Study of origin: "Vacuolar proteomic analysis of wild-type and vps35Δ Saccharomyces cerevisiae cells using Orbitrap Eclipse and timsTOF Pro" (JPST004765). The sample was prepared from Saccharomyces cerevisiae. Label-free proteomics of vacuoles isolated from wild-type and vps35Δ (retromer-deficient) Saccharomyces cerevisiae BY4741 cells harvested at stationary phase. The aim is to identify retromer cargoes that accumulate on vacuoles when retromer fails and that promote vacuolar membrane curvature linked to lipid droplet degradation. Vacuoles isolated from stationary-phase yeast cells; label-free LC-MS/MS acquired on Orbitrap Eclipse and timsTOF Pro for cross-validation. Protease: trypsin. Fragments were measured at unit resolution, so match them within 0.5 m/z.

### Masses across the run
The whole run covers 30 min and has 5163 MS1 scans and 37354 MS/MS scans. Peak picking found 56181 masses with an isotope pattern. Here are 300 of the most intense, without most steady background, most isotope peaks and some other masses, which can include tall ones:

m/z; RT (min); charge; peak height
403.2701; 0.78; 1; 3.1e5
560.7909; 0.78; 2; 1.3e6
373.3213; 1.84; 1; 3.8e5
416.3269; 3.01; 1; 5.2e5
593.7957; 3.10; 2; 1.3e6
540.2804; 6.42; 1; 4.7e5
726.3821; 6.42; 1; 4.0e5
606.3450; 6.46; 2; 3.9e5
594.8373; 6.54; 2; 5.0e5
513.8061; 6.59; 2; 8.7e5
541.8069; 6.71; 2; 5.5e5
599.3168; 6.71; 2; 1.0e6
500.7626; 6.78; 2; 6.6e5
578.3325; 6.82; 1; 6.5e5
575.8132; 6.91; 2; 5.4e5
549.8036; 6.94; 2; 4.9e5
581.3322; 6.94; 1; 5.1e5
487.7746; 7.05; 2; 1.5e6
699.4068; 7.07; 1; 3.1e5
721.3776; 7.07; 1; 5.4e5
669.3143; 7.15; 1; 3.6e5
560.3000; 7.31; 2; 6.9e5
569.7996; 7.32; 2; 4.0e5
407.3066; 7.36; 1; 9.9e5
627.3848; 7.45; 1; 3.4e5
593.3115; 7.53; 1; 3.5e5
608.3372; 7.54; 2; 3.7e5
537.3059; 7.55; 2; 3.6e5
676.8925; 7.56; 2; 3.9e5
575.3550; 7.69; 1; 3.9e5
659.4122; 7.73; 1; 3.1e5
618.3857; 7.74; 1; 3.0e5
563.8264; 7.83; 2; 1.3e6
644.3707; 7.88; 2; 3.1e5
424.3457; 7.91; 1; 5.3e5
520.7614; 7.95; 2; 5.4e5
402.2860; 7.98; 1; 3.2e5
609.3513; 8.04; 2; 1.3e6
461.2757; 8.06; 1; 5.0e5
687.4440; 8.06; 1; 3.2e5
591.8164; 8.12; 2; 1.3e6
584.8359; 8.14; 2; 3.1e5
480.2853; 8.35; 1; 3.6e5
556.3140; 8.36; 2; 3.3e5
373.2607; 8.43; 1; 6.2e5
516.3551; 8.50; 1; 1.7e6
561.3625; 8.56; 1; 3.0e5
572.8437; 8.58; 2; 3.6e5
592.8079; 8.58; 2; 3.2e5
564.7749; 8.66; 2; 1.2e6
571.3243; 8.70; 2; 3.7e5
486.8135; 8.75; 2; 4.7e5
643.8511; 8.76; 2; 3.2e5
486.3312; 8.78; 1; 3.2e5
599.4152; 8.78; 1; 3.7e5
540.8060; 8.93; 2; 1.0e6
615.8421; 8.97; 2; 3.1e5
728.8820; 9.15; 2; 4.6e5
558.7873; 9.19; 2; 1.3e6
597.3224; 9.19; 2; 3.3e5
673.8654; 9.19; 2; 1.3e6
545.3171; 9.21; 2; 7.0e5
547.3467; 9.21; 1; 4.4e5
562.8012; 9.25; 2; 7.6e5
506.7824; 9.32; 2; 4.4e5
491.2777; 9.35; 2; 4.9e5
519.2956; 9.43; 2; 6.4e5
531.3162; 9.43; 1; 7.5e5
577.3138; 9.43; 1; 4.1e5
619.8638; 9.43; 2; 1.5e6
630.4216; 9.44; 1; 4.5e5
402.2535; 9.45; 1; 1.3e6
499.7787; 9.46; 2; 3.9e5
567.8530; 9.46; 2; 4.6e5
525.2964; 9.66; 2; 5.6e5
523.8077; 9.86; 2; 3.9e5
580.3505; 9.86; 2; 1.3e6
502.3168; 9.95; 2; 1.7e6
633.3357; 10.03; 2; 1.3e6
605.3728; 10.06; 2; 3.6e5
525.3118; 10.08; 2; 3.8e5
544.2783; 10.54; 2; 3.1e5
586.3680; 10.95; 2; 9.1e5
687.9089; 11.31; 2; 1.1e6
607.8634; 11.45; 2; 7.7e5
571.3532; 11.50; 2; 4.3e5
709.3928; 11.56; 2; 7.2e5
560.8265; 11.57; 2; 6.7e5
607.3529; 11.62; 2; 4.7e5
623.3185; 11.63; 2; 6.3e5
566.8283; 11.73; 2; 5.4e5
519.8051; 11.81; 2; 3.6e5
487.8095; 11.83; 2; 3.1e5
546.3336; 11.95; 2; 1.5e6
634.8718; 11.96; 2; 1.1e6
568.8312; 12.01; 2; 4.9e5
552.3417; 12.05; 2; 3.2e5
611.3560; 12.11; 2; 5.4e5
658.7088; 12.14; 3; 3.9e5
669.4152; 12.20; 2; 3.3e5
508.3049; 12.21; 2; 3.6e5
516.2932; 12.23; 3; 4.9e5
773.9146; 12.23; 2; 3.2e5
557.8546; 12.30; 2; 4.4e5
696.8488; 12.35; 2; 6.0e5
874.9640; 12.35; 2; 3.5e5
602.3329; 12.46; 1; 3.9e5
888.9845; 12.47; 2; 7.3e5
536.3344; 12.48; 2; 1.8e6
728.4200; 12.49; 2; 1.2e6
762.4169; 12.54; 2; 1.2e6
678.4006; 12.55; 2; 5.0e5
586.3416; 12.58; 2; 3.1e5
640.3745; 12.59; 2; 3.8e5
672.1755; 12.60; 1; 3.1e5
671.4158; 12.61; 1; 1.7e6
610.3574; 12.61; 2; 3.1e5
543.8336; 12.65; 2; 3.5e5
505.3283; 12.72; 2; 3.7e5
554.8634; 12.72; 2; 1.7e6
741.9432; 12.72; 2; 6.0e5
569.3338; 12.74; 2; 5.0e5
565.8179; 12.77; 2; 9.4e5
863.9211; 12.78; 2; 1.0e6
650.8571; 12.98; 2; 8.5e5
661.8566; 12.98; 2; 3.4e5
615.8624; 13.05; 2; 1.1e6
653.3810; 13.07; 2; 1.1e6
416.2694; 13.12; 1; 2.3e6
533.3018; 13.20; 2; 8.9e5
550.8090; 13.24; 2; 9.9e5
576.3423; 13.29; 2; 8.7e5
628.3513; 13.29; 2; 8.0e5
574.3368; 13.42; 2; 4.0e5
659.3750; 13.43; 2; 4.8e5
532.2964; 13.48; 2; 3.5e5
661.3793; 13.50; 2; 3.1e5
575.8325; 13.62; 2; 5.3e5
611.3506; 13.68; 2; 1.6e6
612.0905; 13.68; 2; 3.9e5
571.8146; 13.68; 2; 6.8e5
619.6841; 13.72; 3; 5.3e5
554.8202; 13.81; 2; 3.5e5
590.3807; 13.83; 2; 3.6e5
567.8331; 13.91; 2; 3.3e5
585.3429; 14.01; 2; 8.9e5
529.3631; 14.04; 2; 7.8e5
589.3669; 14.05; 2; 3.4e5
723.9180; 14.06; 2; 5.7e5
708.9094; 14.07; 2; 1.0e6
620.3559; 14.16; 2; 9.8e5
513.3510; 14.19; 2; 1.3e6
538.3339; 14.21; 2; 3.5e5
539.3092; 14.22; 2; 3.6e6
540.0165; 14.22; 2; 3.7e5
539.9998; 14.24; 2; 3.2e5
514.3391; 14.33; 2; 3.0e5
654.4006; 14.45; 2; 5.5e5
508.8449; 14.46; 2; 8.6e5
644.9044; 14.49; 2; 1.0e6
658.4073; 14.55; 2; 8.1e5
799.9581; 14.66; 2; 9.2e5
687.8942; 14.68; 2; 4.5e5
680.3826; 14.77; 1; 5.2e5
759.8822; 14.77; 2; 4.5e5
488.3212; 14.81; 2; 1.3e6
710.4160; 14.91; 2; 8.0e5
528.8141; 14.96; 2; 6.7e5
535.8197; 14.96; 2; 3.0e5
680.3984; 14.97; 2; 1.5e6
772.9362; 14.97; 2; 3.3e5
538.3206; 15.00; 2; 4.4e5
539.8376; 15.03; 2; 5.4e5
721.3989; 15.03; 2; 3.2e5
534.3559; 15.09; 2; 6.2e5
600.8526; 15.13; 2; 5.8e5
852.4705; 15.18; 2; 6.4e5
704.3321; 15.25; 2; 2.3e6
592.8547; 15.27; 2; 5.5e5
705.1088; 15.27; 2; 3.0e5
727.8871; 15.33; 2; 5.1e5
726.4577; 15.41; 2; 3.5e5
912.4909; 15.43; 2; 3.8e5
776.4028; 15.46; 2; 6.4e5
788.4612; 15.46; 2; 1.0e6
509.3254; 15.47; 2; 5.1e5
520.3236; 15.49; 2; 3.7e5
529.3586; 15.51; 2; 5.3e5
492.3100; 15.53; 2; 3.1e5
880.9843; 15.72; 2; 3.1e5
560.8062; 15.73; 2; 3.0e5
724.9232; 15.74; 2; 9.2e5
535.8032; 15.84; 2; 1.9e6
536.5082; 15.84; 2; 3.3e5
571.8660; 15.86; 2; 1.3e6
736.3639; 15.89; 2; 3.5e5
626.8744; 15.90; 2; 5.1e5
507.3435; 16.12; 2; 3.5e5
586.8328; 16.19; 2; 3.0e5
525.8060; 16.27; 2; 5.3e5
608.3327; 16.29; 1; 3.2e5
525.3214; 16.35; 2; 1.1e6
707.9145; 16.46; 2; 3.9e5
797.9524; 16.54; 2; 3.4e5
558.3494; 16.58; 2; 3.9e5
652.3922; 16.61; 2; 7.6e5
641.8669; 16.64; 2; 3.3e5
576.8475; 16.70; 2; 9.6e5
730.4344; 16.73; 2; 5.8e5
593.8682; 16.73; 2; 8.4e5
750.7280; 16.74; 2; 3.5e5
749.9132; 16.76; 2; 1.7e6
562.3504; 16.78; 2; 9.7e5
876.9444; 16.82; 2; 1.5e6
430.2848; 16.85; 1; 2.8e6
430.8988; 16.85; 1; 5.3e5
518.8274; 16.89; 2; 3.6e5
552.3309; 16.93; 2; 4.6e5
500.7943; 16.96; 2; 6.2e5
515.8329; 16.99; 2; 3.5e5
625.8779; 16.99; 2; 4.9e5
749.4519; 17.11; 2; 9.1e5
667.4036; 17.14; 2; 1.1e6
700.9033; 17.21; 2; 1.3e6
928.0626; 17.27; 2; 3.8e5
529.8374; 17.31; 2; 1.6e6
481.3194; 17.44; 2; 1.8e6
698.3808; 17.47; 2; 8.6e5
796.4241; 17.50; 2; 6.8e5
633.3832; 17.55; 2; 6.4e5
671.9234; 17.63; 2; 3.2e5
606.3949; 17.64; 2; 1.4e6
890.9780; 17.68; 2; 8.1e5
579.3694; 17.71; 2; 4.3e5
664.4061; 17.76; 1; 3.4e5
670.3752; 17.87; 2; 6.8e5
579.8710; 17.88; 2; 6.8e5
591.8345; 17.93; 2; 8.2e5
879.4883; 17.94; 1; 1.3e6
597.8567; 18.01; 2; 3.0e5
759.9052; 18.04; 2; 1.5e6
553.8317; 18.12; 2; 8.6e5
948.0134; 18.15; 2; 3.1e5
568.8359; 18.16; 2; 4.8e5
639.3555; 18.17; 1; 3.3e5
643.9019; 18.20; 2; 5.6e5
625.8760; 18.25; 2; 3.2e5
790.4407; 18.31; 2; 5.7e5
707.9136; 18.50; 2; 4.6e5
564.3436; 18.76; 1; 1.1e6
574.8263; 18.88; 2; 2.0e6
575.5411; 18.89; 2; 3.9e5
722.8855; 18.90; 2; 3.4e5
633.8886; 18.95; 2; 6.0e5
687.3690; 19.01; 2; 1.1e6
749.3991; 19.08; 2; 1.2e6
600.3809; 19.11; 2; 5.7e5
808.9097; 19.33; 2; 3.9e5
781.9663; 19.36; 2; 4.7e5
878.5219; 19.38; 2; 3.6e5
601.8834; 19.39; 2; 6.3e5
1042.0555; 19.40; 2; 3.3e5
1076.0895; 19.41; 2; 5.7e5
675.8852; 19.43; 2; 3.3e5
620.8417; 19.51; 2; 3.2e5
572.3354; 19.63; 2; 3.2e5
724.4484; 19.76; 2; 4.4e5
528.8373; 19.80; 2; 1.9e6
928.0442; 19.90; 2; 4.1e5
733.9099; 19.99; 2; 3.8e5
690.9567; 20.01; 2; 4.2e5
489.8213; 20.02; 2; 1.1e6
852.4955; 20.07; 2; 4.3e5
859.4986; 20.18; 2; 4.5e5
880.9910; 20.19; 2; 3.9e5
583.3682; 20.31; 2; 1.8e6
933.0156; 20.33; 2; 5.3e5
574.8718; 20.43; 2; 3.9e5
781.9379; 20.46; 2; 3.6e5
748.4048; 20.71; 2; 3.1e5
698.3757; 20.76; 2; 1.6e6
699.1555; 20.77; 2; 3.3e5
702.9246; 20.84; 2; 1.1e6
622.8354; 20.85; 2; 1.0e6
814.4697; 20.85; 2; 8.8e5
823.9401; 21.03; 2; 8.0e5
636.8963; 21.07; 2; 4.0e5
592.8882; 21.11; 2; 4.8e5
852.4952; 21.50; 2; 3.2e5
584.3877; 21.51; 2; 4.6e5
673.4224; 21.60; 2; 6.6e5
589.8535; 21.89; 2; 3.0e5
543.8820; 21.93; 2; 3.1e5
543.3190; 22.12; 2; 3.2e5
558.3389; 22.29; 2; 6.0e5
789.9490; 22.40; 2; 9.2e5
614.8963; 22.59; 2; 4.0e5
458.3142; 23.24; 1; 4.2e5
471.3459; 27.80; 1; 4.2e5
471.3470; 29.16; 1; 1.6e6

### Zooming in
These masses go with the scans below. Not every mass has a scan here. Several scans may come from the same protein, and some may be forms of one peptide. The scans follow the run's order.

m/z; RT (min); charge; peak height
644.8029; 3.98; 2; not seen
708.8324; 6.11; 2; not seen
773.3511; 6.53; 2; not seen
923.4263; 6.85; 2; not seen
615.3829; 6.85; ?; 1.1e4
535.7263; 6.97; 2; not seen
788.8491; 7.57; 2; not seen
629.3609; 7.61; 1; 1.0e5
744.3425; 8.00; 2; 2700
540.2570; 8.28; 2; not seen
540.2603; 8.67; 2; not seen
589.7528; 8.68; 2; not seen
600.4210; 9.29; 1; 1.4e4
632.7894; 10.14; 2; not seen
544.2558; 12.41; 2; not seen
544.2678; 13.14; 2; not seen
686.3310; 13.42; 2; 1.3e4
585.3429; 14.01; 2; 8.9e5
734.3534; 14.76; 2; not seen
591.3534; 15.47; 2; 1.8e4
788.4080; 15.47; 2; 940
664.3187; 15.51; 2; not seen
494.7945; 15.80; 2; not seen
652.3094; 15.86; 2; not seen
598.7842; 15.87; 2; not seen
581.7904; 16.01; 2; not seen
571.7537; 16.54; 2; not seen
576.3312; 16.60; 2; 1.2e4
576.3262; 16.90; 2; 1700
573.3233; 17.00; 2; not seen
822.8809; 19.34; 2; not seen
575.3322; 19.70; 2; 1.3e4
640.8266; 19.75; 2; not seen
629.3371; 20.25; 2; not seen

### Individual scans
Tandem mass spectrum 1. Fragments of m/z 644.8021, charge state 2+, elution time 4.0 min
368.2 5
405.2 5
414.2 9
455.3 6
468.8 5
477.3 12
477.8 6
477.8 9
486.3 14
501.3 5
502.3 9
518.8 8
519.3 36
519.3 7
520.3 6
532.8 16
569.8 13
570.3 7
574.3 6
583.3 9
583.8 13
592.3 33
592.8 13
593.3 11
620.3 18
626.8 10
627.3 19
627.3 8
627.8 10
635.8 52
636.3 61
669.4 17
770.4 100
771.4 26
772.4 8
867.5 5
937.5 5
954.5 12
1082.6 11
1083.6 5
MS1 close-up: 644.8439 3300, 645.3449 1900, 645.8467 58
Annotation:
405.2	y4-17
477.8	b9^2+
501.3	y5-18
502.3	y5-17
519.3	y5
592.3	b11^2+
620.3	y6
635.8	precursor-18^2+
669.4	b6
770.4	b7
771.4	b7 M+1
867.5	b8
937.5	b9-17
954.5	b9
1082.6	b10
1083.6	b10 M+1
Leading candidate: KPENAETPSQTS (99%)
Protein: Sterol 24-C-methyltransferase ERG6 (ERG6, P25087)

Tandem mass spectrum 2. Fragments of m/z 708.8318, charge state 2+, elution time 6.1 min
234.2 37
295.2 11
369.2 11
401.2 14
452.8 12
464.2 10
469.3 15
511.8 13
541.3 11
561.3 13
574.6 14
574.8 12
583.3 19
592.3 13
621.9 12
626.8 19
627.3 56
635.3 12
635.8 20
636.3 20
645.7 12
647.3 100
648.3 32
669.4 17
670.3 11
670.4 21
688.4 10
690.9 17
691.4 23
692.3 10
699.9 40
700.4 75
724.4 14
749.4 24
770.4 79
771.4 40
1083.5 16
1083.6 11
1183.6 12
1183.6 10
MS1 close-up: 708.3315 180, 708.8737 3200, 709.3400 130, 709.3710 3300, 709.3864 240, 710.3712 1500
Compared with scan 1, this peptide measures about 128.06 Da heavier. The peaks in common include that scan's b6, b7 and b11^2+. Moved by the same mass: scan 1's y5 to 647.3 (y6 here).
Annotation:
234.2	y2
469.3	b4
592.3	b11^2+
647.3	y6
648.3	y6 M+1
669.4	b6
699.9	precursor-18^2+
770.4	b7
771.4	b7 M+1
1183.6	b11
Leading candidate: KPENAETPSQTSQ (99%)
Protein: Sterol 24-C-methyltransferase ERG6 (ERG6, P25087)

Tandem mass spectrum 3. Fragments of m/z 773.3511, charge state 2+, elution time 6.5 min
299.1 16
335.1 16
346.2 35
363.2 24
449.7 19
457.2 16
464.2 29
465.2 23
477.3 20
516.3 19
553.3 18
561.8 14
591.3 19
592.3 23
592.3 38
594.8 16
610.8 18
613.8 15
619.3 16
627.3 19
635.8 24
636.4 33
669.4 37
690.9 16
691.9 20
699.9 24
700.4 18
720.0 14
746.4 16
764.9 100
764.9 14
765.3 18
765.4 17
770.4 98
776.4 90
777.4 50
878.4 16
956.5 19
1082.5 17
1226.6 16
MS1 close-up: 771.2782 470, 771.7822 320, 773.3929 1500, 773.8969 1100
Compared with scan 2, this peptide measures about 129.04 Da heavier. Recurring here: scan 2's b6 and b7. Shifted by that mass: that scan's y2 to 363.2 (y3 here), y6 to 776.4 (y7 here).
Annotation:
346.2	y3-17
363.2	y3
464.2	y4
592.3	y5
635.8	b12^2+
669.4	b6
699.9	b13^2+
770.4	b7
776.4	y7
777.4	y7 M+1
1082.5	b10
Leading candidate: KPENAETPSQTSQE (99%)
Protein: Sterol 24-C-methyltransferase ERG6 (ERG6, P25087)

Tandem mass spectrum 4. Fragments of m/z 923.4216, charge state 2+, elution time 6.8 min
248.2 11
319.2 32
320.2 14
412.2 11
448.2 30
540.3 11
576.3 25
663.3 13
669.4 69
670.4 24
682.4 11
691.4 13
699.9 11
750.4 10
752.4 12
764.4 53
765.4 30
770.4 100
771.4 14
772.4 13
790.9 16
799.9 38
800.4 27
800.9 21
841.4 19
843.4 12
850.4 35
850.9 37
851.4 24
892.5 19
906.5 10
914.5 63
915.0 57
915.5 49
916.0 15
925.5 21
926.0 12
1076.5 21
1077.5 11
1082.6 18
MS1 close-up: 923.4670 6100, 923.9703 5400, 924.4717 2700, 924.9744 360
Against scan 3, this peptide measures about 300.14 Da heavier. Shared peaks include scan 3's b6, b7, b10 and b13^2+. Shifted by that mass: that scan's y3 to 663.3 (y6 here), y4 to 764.4 (y7 here), y5 to 892.5 (y8 here), y7 to 1076.5 (y10 here).
Annotation:
248.2	y2
319.2	y3
448.2	y4
540.3	b5
576.3	y5
663.3	y6
669.4	b6
670.4	b6 M+1
699.9	b13^2+
752.4	b7-18
764.4	y7
765.4	y7 M+1
770.4	b7
771.4	b7 M+1
799.9	b15^2+
850.4	b16^2+ or b8-17
892.5	y8
914.5	precursor-18^2+
1076.5	y10
1077.5	y10 M+1
1082.6	b10
Leading candidate: KPENAETPSQTSQEATQ (99%)
Protein: Sterol 24-C-methyltransferase ERG6 (ERG6, P25087)

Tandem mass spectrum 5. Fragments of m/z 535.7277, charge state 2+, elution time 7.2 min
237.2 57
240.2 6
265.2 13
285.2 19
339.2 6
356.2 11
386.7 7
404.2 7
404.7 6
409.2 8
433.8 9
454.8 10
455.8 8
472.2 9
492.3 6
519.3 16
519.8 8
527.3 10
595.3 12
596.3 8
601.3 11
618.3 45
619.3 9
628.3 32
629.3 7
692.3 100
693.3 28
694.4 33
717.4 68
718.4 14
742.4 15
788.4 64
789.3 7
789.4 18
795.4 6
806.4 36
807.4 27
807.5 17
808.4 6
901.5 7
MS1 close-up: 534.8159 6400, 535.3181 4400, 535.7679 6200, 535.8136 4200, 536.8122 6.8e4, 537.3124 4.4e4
Annotation:
237.2	a2
265.2	b2
409.2	y3
519.3	a5
595.3	y5
692.3	y6
693.3	y6 M+1
806.4	y7
Leading candidate: TYNPADDM(+15.99)K (98%)
Protein: Phosphoribosylformylglycinamidine synthase (ADE6, P38972)

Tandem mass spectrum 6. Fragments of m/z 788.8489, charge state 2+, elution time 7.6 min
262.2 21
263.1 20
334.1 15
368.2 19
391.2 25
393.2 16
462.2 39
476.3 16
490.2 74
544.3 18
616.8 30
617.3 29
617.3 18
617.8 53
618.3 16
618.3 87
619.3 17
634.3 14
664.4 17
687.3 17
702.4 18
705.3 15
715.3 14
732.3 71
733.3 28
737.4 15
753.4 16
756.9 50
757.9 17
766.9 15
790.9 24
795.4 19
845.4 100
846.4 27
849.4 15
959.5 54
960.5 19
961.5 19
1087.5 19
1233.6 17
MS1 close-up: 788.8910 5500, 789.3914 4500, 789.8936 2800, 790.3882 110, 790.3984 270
Annotation:
262.2	y2
334.1	b3
391.2	b4
462.2	a5
476.3	y4
490.2	b5
544.3	y10^2+
617.3	y6-17
618.3	b6
619.3	b6 M+1
634.3	y6
715.3	b7-17
732.3	b7
733.3	b7 M+1
753.4	y14^2+
845.4	y8
846.4	y8 M+1
959.5	y9
960.5	y9 M+1
1087.5	y10
Leading candidate: ADM(+15.99)GVQNPNGTDVDK (99%)
Protein: Uncharacterized protein YGL082W (YGL082W, P53155)

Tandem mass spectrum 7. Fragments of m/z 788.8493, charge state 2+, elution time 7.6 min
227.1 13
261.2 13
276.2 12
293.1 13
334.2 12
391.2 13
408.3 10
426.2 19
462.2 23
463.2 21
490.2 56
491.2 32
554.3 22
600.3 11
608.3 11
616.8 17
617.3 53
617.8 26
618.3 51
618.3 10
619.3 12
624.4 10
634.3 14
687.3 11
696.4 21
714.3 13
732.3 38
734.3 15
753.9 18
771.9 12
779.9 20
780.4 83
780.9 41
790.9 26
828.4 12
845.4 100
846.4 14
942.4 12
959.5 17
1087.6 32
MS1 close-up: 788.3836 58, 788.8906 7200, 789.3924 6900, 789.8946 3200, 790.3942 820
Same precursor as scan 6 and at about the same time. Recurring here: that scan's b4, b5, b6, b7, y6, y8, y9 and y10.
Annotation:
334.2	b3
391.2	b4
462.2	a5
490.2	b5
600.3	b6-18
617.3	y6-17
618.3	b6
634.3	y6
714.3	b7-18
732.3	b7
779.9	precursor-18^2+
828.4	y8-17
845.4	y8
846.4	y8 M+1
942.4	y9-17
959.5	y9
1087.6	y10
Leading candidate: ADM(+15.99)GVQNPNGTDVDK (90%)
Protein: Uncharacterized protein YGL082W (YGL082W, P53155)

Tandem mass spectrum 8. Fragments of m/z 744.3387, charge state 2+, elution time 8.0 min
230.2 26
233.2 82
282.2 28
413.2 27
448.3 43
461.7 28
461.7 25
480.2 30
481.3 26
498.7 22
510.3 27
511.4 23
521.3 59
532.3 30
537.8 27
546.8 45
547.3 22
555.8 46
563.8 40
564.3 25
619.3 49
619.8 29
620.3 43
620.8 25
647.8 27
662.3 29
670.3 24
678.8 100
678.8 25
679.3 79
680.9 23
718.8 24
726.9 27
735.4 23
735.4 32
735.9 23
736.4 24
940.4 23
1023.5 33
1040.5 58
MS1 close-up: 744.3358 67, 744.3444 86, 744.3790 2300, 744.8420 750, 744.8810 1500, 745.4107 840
Annotation:
233.2	y2
448.3	y4
564.3	b11^2+
678.8	b13^2+
735.4	precursor-18^2+
1040.5	b10
Leading candidate: HAVSNNNSDTSQTL (60%)
Protein: Vacuolar protein sorting-associated protein 17 (VPS17, P32913), if the peptide is right

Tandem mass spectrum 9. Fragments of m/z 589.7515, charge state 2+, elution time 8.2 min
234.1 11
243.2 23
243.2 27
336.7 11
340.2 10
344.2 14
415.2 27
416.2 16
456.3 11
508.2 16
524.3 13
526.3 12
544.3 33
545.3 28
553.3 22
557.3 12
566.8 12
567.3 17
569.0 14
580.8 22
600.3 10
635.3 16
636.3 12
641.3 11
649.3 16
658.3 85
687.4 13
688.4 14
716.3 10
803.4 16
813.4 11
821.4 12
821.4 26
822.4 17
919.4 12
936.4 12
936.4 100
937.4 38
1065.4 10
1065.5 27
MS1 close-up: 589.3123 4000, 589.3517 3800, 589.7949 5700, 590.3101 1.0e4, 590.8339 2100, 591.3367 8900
Annotation:
243.2	y2 or b2
340.2	b3-18
344.2	y3
415.2	y4
526.3	y5-18
544.3	y5
580.8	precursor-18^2+
635.3	b5
641.3	y6-17
658.3	y6
803.4	y7-18
821.4	y7
822.4	y7 M+1
919.4	b8-17 or y8-17
936.4	y8
937.4	y8 M+1
1065.5	y9
Leading candidate: LEDYNEATHS (99%)
Protein: Sterol 24-C-methyltransferase ERG6 (ERG6, P25087)

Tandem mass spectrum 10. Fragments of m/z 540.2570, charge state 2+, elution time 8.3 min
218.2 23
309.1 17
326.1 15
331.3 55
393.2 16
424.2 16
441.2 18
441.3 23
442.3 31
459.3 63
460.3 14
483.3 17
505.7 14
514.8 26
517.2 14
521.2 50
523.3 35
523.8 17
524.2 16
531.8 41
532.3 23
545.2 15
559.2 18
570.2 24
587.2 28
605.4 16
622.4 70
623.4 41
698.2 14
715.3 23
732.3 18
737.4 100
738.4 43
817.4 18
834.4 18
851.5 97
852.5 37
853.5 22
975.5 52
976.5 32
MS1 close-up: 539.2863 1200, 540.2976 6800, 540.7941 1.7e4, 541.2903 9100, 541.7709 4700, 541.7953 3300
Annotation:
218.2	y2
326.1	b3-17
331.3	y3
441.2	b4-17
459.3	y4
460.3	y4 M+1
483.3	y8^2+
605.4	y5-17
622.4	y5
732.3	b6-17
737.4	y6
738.4	y6 M+1
834.4	y7-17 or a7
851.5	y7
852.5	y7 M+1
Leading candidate: NNNDYQIAK (99%)
Protein: Sterol 24-C-methyltransferase ERG6 (ERG6, P25087)

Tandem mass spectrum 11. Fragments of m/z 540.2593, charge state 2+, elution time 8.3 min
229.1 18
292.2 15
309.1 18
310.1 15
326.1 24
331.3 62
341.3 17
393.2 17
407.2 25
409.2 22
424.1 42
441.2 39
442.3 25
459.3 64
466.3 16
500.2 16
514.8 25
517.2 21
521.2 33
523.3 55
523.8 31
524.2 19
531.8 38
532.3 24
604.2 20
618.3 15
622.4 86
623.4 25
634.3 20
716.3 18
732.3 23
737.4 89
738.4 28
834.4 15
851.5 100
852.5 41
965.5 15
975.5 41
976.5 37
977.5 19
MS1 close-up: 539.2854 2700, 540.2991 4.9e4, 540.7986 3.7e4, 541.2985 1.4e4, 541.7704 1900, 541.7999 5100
The same precursor as scan 10 and at about the same time. Shared peaks include scan 10's y3, y4, y5, y6 and y7.
Annotation:
229.1	b2
326.1	b3-17
331.3	y3
441.2	b4-17
459.3	y4
604.2	b5-17
622.4	y5
623.4	y5 M+1
732.3	b6-17
737.4	y6
738.4	y6 M+1
834.4	y7-17 or a7
851.5	y7
852.5	y7 M+1
965.5	y8
Leading candidate: NNNDYQIAK (99%)
Protein: Sterol 24-C-methyltransferase ERG6 (ERG6, P25087)

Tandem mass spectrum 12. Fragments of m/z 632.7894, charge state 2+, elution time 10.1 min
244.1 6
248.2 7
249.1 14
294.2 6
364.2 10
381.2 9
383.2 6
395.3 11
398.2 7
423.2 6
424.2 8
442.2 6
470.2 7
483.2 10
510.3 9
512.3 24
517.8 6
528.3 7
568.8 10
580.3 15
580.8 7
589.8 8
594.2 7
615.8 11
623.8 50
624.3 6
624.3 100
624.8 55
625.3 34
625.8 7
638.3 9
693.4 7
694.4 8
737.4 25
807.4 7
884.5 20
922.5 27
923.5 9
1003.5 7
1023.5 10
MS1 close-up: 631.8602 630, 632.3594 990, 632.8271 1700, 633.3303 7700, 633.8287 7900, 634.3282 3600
Annotation:
248.2	b2-18
249.1	b2-17
364.2	b3-17
381.2	b3
395.3	y3
510.3	y4 or b4-18
528.3	b4
568.8	y9^2+
623.8	precursor-18^2+
638.3	y5
737.4	y6
884.5	y7
Leading candidate: QHDFVQDYGR (99%)
Protein: Alpha-1,2-mannosyltransferase MNN2 (MNN2, P38069)

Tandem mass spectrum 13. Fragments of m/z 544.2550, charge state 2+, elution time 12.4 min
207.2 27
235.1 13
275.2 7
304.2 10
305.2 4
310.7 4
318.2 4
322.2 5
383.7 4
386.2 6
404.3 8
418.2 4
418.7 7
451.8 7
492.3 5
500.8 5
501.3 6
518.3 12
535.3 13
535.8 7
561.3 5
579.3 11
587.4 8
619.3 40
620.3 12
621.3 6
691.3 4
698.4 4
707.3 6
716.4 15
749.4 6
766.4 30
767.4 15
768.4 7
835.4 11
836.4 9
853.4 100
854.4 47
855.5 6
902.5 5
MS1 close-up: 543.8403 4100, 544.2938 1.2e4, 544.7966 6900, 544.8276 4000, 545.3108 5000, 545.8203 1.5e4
Annotation:
207.2	a2
235.1	b2
304.2	b3-18 or y2-18
535.3	precursor-18^2+
766.4	y6
767.4	y6 M+1
835.4	y7-18
853.4	y7
854.4	y7 M+1
Leading candidate: FSSKGVC(+57.02)M(+15.99)R (90%)
Protein: Alcohol O-acetyltransferase 1 (ATF1, P40353)

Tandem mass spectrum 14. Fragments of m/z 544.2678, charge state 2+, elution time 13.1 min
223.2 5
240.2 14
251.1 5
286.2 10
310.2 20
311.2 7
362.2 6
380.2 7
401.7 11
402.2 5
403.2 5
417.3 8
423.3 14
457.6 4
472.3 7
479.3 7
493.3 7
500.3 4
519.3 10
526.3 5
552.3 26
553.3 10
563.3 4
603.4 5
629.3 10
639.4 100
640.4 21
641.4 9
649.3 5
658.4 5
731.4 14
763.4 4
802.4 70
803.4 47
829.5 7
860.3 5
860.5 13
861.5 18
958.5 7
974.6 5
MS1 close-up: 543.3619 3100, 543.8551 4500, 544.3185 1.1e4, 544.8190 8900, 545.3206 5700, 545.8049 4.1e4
Annotation:
286.2	b3
310.2	y2
401.7	y6^2+
423.3	y3
519.3	b5-17
552.3	y4
553.3	y4 M+1
639.4	y5
640.4	y5 M+1
802.4	y6
803.4	y6 M+1
958.5	y8
Leading candidate: EGVYSEIYK (99%)
Protein: Sterol 24-C-methyltransferase ERG6 (ERG6, P25087)

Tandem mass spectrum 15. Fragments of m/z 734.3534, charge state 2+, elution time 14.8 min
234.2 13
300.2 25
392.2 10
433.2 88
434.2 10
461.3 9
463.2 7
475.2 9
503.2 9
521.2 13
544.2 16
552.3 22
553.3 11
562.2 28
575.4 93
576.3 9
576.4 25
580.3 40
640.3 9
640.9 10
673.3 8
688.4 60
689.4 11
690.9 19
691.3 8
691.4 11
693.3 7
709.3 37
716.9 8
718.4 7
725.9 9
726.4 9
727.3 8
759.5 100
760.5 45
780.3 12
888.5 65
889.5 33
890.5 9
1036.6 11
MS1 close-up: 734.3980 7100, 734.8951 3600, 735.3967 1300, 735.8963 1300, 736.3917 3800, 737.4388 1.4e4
Annotation:
234.2	y2
300.2	b3-18
433.2	b4
434.2	b4 M+1
461.3	y4
552.3	a5
562.2	b5-18
575.4	y5
576.3	y5 M+1
580.3	b5
640.3	y11^2+
688.4	y6
689.4	y6 M+1
690.9	y12^2+
691.3	b6-18
709.3	b6
759.5	y7
760.5	y7 M+1
780.3	b7
888.5	y8
889.5	y8 M+1
Leading candidate: STEDFEAINNISK (99%)
Protein: Glycerol 2-dehydrogenase (NADP(+)) (GCY1, P14065)

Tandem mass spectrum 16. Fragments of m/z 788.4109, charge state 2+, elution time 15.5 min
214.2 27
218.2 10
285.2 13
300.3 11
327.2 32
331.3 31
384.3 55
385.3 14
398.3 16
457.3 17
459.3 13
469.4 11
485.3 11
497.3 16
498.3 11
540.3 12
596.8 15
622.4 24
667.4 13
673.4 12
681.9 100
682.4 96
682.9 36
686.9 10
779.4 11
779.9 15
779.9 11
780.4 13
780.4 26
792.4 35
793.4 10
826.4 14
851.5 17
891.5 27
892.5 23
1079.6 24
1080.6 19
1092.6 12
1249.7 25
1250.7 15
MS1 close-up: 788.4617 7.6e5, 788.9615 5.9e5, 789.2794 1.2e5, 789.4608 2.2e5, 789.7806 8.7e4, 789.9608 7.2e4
Against scan 11, the neutral mass is about 496.30 Da heavier. The peaks in common include scan 11's y3, y4, y5 and y7.
Annotation:
214.2	b2
218.2	y2
327.2	b3
331.3	y3
384.3	b4
385.3	b4 M+1
459.3	y4
469.4	a5
497.3	b5
540.3	y9^2+
596.8	y10^2+
622.4	y5
681.9	y12^2+
779.4	precursor-18^2+
851.5	y7
1079.6	y9
1080.6	y9 M+1
1249.7	y11
1250.7	y11 M+1
Leading candidate: NVIGLNNNDYQIAK (99%)
Protein: Sterol 24-C-methyltransferase ERG6 (ERG6, P25087)

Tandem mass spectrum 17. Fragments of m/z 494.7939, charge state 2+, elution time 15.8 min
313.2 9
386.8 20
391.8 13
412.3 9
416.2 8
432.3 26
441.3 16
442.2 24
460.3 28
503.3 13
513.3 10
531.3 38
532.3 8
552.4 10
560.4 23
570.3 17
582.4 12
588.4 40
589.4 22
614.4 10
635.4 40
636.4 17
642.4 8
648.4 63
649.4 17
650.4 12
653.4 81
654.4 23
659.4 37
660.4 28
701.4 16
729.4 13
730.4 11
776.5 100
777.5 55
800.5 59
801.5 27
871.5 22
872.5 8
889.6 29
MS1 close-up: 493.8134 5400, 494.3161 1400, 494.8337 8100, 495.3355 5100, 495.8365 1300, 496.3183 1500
Annotation:
552.4	b6
635.4	b7-18
648.4	y7
649.4	y7 M+1
653.4	b7
654.4	b7 M+1
776.5	y8
777.5	y8 M+1
800.5	b8
801.5	b8 M+1
871.5	b9
889.6	y9
Leading candidate: VLKPGGTFAV (99%)
Protein: Sterol 24-C-methyltransferase ERG6 (ERG6, P25087)

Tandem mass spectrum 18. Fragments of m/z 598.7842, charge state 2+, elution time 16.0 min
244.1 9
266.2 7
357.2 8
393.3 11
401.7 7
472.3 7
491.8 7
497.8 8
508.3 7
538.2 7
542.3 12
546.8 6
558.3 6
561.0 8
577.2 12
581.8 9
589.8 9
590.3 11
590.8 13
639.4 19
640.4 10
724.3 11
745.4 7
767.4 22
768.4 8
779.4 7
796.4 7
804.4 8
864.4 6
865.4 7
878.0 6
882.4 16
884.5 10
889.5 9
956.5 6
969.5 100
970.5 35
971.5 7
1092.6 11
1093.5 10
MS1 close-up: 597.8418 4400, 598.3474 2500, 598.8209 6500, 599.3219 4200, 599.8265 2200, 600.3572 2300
Annotation:
393.3	y3
508.3	y4
558.3	b5
589.8	precursor-18^2+
639.4	y5
640.4	y5 M+1
767.4	y6
768.4	y6 M+1
804.4	b7
864.4	y7-18
865.4	y7-17
882.4	y7
969.5	y8
970.5	y8 M+1
Leading candidate: NLSDQMDFVK (99%)
Protein: Sterol 24-C-methyltransferase ERG6 (ERG6, P25087)

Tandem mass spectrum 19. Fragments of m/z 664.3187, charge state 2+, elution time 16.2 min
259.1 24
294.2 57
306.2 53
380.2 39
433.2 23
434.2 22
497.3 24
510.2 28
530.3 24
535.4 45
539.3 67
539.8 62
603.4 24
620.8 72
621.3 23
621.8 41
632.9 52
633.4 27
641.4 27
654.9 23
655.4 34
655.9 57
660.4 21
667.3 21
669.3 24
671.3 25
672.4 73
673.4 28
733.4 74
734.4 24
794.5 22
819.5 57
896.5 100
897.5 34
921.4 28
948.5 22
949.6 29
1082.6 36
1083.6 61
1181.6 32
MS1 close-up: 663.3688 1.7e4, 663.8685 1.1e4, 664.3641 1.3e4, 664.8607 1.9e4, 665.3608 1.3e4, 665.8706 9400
Annotation:
294.2	y2
380.2	b3
530.3	y8-18^2+
535.4	y4
539.3	y8^2+
620.8	y9^2+
655.4	precursor-18^2+
672.4	y5
673.4	y5 M+1
819.5	y6
921.4	b7
948.5	y7
1181.6	b9
Leading candidate: SYEEFHQLFK (99%)
Protein: Vacuolar protein sorting-associated protein 17 (VPS17, P32913)

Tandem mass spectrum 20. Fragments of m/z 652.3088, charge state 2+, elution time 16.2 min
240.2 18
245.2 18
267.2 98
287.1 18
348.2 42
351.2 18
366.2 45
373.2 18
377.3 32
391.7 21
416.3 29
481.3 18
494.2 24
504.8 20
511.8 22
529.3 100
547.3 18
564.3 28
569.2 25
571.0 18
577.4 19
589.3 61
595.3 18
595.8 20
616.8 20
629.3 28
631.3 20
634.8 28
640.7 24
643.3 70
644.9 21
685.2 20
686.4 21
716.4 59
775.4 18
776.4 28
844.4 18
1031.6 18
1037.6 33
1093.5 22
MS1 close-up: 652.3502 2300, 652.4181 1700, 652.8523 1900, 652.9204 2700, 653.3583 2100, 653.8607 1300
Annotation:
267.2	b2
348.2	b3-18
366.2	b3
377.3	y3
529.3	b4
589.3	y5
643.3	precursor-18^2+
775.4	y6
1037.6	y8
Leading candidate: HEVYWPDMVK (99%)
Protein: Phosphatidylinositol transfer protein PDR17 (PDR17, P53844)

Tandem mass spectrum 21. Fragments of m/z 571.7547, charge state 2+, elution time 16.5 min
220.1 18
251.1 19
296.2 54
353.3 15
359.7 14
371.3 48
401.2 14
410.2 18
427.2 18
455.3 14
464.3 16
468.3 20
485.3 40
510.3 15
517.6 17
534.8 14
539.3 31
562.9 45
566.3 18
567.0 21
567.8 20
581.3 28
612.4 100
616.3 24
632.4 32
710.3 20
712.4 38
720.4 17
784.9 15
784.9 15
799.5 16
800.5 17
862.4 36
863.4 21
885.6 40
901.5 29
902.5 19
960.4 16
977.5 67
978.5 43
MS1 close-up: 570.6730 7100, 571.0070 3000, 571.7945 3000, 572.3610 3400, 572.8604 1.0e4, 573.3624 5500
Annotation:
353.3	b3-18
371.3	b3
468.3	b4-17
485.3	b4
562.9	precursor-18^2+
632.4	b5
862.4	b7
863.4	b7 M+1
885.6	y7
960.4	b8-17
977.5	b8
978.5	b8 M+1
Leading candidate: KEINFDDDF (99%)
Protein: Ribonucleoside-diphosphate reductase small chain 2 (RNR4, P49723)

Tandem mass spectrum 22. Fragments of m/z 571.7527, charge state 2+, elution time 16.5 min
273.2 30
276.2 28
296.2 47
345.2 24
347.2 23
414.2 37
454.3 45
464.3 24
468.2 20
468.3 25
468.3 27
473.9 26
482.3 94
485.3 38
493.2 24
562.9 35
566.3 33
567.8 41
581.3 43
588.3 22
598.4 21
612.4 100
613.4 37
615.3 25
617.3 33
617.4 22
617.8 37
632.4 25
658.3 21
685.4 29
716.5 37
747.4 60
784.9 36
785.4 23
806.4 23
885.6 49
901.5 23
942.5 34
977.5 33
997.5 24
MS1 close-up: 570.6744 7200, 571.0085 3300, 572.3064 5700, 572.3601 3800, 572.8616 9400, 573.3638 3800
The same precursor as scan 21 and at about the same time. Recurring here: scan 21's b4, b5, b8 and y7.
Annotation:
468.3	b4-17
485.3	b4
493.2	y4-18
562.9	precursor-18^2+
615.3	b5-17
632.4	b5
658.3	y5
747.4	b6
885.6	y7
977.5	b8
997.5	y8-17
Leading candidate: KEINFDDDF (99%)
Protein: Ribonucleoside-diphosphate reductase small chain 2 (RNR4, P49723)

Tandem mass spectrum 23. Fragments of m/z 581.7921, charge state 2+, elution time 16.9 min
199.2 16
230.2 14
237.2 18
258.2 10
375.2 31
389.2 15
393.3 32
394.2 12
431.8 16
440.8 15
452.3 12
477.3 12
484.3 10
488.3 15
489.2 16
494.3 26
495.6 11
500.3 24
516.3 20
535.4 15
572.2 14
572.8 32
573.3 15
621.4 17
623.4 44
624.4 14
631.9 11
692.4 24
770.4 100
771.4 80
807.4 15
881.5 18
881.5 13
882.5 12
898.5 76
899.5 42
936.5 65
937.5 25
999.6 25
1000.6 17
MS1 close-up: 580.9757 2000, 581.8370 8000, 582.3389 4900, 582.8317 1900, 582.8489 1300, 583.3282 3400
Annotation:
237.2	a2
375.2	b3-18 or y3-18
393.3	y3
394.2	y3 M+1
477.3	y4-17
494.3	y4
500.3	y8^2+
572.8	precursor-18^2+
623.4	y5
624.4	y5 M+1
770.4	y6
881.5	y7-17
898.5	y7
899.5	y7 M+1
999.6	y8
1000.6	y8 M+1
Leading candidate: YTQFETVFK (99%)
Protein: Protein transport protein SEC20 (SEC20, P28791)

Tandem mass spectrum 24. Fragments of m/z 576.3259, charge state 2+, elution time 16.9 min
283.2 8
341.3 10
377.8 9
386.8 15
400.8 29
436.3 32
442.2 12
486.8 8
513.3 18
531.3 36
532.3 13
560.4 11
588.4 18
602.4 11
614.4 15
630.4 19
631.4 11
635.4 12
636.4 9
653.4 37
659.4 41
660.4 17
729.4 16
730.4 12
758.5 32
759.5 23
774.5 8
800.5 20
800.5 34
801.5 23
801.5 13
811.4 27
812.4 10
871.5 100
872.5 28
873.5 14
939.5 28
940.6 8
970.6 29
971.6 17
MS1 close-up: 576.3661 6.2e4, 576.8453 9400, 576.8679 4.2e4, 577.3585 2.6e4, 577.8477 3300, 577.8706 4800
Against scan 17, this peptide measures about 163.06 Da heavier. Shared peaks include scan 17's b7, b8 and b9. Moved by the same mass: scan 17's y7 to 811.4 (y8 here), y8 to 939.5 (y9 here).
Annotation:
341.3	b3
400.8	b8^2+
436.3	b9^2+
635.4	b7-18
653.4	b7
800.5	b8
811.4	y8
812.4	y8 M+1
871.5	b9
872.5	b9 M+1
939.5	y9
940.6	y9 M+1
970.6	b10
971.6	b10 M+1
Leading candidate: VLKPGGTFAVY (99%)
Protein: Sterol 24-C-methyltransferase ERG6 (ERG6, P25087)

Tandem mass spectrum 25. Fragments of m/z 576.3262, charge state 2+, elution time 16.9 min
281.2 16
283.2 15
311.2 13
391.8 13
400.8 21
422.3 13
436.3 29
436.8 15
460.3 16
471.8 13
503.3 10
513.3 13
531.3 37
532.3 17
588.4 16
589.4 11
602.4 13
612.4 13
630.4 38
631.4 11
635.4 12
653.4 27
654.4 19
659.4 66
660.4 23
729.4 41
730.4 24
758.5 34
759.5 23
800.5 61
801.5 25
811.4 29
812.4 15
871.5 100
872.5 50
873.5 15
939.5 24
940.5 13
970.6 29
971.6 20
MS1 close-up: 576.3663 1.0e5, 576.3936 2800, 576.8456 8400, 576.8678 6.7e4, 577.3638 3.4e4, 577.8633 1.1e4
Same precursor as scan 24 and at about the same time. Recurring here: scan 24's b7, b8, b8^2+, b9, b9^2+, b10, y8 and y9.
Annotation:
281.2	y2
400.8	b8^2+
436.3	b9^2+
635.4	b7-18
653.4	b7
800.5	b8
801.5	b8 M+1
811.4	y8
812.4	y8 M+1
871.5	b9
872.5	b9 M+1
939.5	y9
940.5	y9 M+1
970.6	b10
971.6	b10 M+1
Leading candidate: VLKPGGTFAVY (99%)
Protein: Sterol 24-C-methyltransferase ERG6 (ERG6, P25087)

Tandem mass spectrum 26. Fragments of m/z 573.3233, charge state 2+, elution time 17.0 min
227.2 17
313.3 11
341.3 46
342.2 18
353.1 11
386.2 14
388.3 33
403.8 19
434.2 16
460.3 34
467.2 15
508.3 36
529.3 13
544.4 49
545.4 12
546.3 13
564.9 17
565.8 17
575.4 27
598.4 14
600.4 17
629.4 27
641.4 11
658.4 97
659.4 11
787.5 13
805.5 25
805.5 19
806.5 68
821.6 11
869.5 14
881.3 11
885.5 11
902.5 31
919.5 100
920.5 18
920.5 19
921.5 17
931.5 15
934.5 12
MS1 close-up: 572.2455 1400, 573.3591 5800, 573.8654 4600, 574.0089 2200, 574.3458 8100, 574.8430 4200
Annotation:
227.2	b2
313.3	a3
341.3	b3
388.3	y3
460.3	y8^2+ or a4
544.4	y5
545.4	y5 M+1
641.4	b6-18 or y6-17
658.4	y6
805.5	y7
902.5	y8-17
919.5	y8
920.5	y8 M+1
Leading candidate: ILNFNGVNVR (99%)
Protein: Probable ferric reductase transmembrane component 8 (FRE8, Q12209)

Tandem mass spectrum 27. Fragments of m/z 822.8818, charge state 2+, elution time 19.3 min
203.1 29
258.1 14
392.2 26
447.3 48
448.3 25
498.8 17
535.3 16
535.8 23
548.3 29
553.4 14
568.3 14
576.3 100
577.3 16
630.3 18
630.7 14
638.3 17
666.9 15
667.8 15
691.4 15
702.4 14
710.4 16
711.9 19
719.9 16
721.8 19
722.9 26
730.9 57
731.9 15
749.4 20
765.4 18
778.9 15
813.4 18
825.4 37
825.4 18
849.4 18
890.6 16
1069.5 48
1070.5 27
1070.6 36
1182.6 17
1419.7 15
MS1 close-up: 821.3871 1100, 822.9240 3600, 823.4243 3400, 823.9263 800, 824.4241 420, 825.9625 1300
Annotation:
203.1	y2
447.3	b4
535.3	y9^2+
548.3	a5
576.3	b5
577.3	b5 M+1
721.8	b12^2+ or y12-18^2+
730.9	y12^2+
825.4	y7
1069.5	y9
1070.5	y9 M+1
1182.6	b10-18
Leading candidate: AIFDEPFENHIEPS (70%)
Protein: Phosphatidylinositol transfer protein PDR17 (PDR17, P53844), if the peptide is right

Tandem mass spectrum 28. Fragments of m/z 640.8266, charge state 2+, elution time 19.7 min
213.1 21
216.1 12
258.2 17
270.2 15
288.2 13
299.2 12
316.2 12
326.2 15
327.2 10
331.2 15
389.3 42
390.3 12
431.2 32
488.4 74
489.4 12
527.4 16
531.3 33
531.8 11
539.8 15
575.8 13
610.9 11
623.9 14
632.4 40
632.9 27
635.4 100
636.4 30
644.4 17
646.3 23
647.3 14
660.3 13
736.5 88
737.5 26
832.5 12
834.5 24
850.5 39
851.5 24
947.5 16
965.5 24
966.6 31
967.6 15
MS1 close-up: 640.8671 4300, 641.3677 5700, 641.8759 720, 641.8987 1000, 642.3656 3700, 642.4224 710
Annotation:
270.2	y2-18
288.2	y2
316.2	b3
389.3	y3
390.3	y3 M+1
431.2	b4
488.4	y4
489.4	y4 M+1
539.8	y9^2+
635.4	y5
636.4	y5 M+1
646.3	b6
736.5	y6
737.5	y6 M+1
832.5	y7-18
850.5	y7
851.5	y7 M+1
947.5	y8-18
965.5	y8
Leading candidate: DSLDNTFVTRL (99%)
Protein: Small ribosomal subunit protein eS4B (RPS4B, P0CX36)

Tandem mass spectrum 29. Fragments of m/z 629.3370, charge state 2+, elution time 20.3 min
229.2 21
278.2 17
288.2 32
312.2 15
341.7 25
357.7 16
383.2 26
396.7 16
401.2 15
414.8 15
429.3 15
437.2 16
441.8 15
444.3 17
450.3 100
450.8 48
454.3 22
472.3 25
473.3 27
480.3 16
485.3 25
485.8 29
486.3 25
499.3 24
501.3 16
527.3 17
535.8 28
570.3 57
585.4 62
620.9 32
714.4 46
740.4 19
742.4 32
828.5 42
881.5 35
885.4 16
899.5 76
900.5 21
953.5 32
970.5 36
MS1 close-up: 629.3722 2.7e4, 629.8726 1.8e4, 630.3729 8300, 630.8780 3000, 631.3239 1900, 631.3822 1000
Annotation:
229.2	b2
288.2	y3
312.2	b3-18
383.2	b4-18
401.2	b4
444.3	a5
454.3	b5-18
472.3	b5
527.3	y6-17
585.4	b6
714.4	b7
828.5	b8
881.5	b9-18
899.5	b9
900.5	b9 M+1
953.5	b10-17
970.5	b10
Leading candidate: EVTAALENAAVGL (99%)
Protein: Sterol 24-C-methyltransferase ERG6 (ERG6, P25087)

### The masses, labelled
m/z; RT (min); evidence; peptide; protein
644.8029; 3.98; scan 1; KPENAETPSQTS; ERG6
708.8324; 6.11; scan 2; KPENAETPSQTSQ; ERG6
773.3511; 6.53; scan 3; KPENAETPSQTSQE; ERG6
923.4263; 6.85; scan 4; KPENAETPSQTSQEATQ; ERG6
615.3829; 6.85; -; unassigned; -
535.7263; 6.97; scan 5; TYNPADDM(+15.99)K; ADE6
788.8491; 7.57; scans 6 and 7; ADM(+15.99)GVQNPNGTDVDK; YGL082W
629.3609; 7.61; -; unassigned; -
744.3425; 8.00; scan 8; HAVSNNNSDTSQTL (uncertain); VPS17, if the peptide is right
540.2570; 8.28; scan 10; NNNDYQIAK; ERG6
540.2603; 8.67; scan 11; NNNDYQIAK; ERG6
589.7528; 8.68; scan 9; LEDYNEATHS; ERG6
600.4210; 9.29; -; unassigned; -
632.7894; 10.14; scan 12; QHDFVQDYGR; MNN2
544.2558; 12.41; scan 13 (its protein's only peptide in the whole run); FSSKGVC(+57.02)M(+15.99)R; ATF1 (rests on one peptide)
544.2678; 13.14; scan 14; EGVYSEIYK; ERG6
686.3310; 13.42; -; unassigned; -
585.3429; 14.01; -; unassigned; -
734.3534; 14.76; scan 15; STEDFEAINNISK; GCY1
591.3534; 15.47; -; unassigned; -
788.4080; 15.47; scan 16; NVIGLNNNDYQIAK; ERG6
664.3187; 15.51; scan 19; SYEEFHQLFK; VPS17
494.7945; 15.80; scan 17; VLKPGGTFAV; ERG6
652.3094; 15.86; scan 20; HEVYWPDMVK; PDR17
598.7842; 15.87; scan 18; NLSDQMDFVK; ERG6
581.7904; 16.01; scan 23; YTQFETVFK; SEC20
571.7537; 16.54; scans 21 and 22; KEINFDDDF; RNR4
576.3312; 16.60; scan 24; VLKPGGTFAVY; ERG6
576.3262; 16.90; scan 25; VLKPGGTFAVY; ERG6
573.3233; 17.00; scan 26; ILNFNGVNVR; FRE8
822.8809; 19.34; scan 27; AIFDEPFENHIEPS (uncertain); PDR17, if the peptide is right
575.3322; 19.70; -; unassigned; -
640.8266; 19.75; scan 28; DSLDNTFVTRL; RPS4B
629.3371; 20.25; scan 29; EVTAALENAAVGL; ERG6

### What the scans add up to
- Scans 1, 2, 3, 4, 9, 10, 11, 14, 16, 17, 18, 24, 25 and 29: 12 peptides of Sterol 24-C-methyltransferase ERG6 (ERG6, P25087). These scans cover residues 63-72, 144-157, 166-175, 204-223, 336-348 and 367-383 of its 383 residues.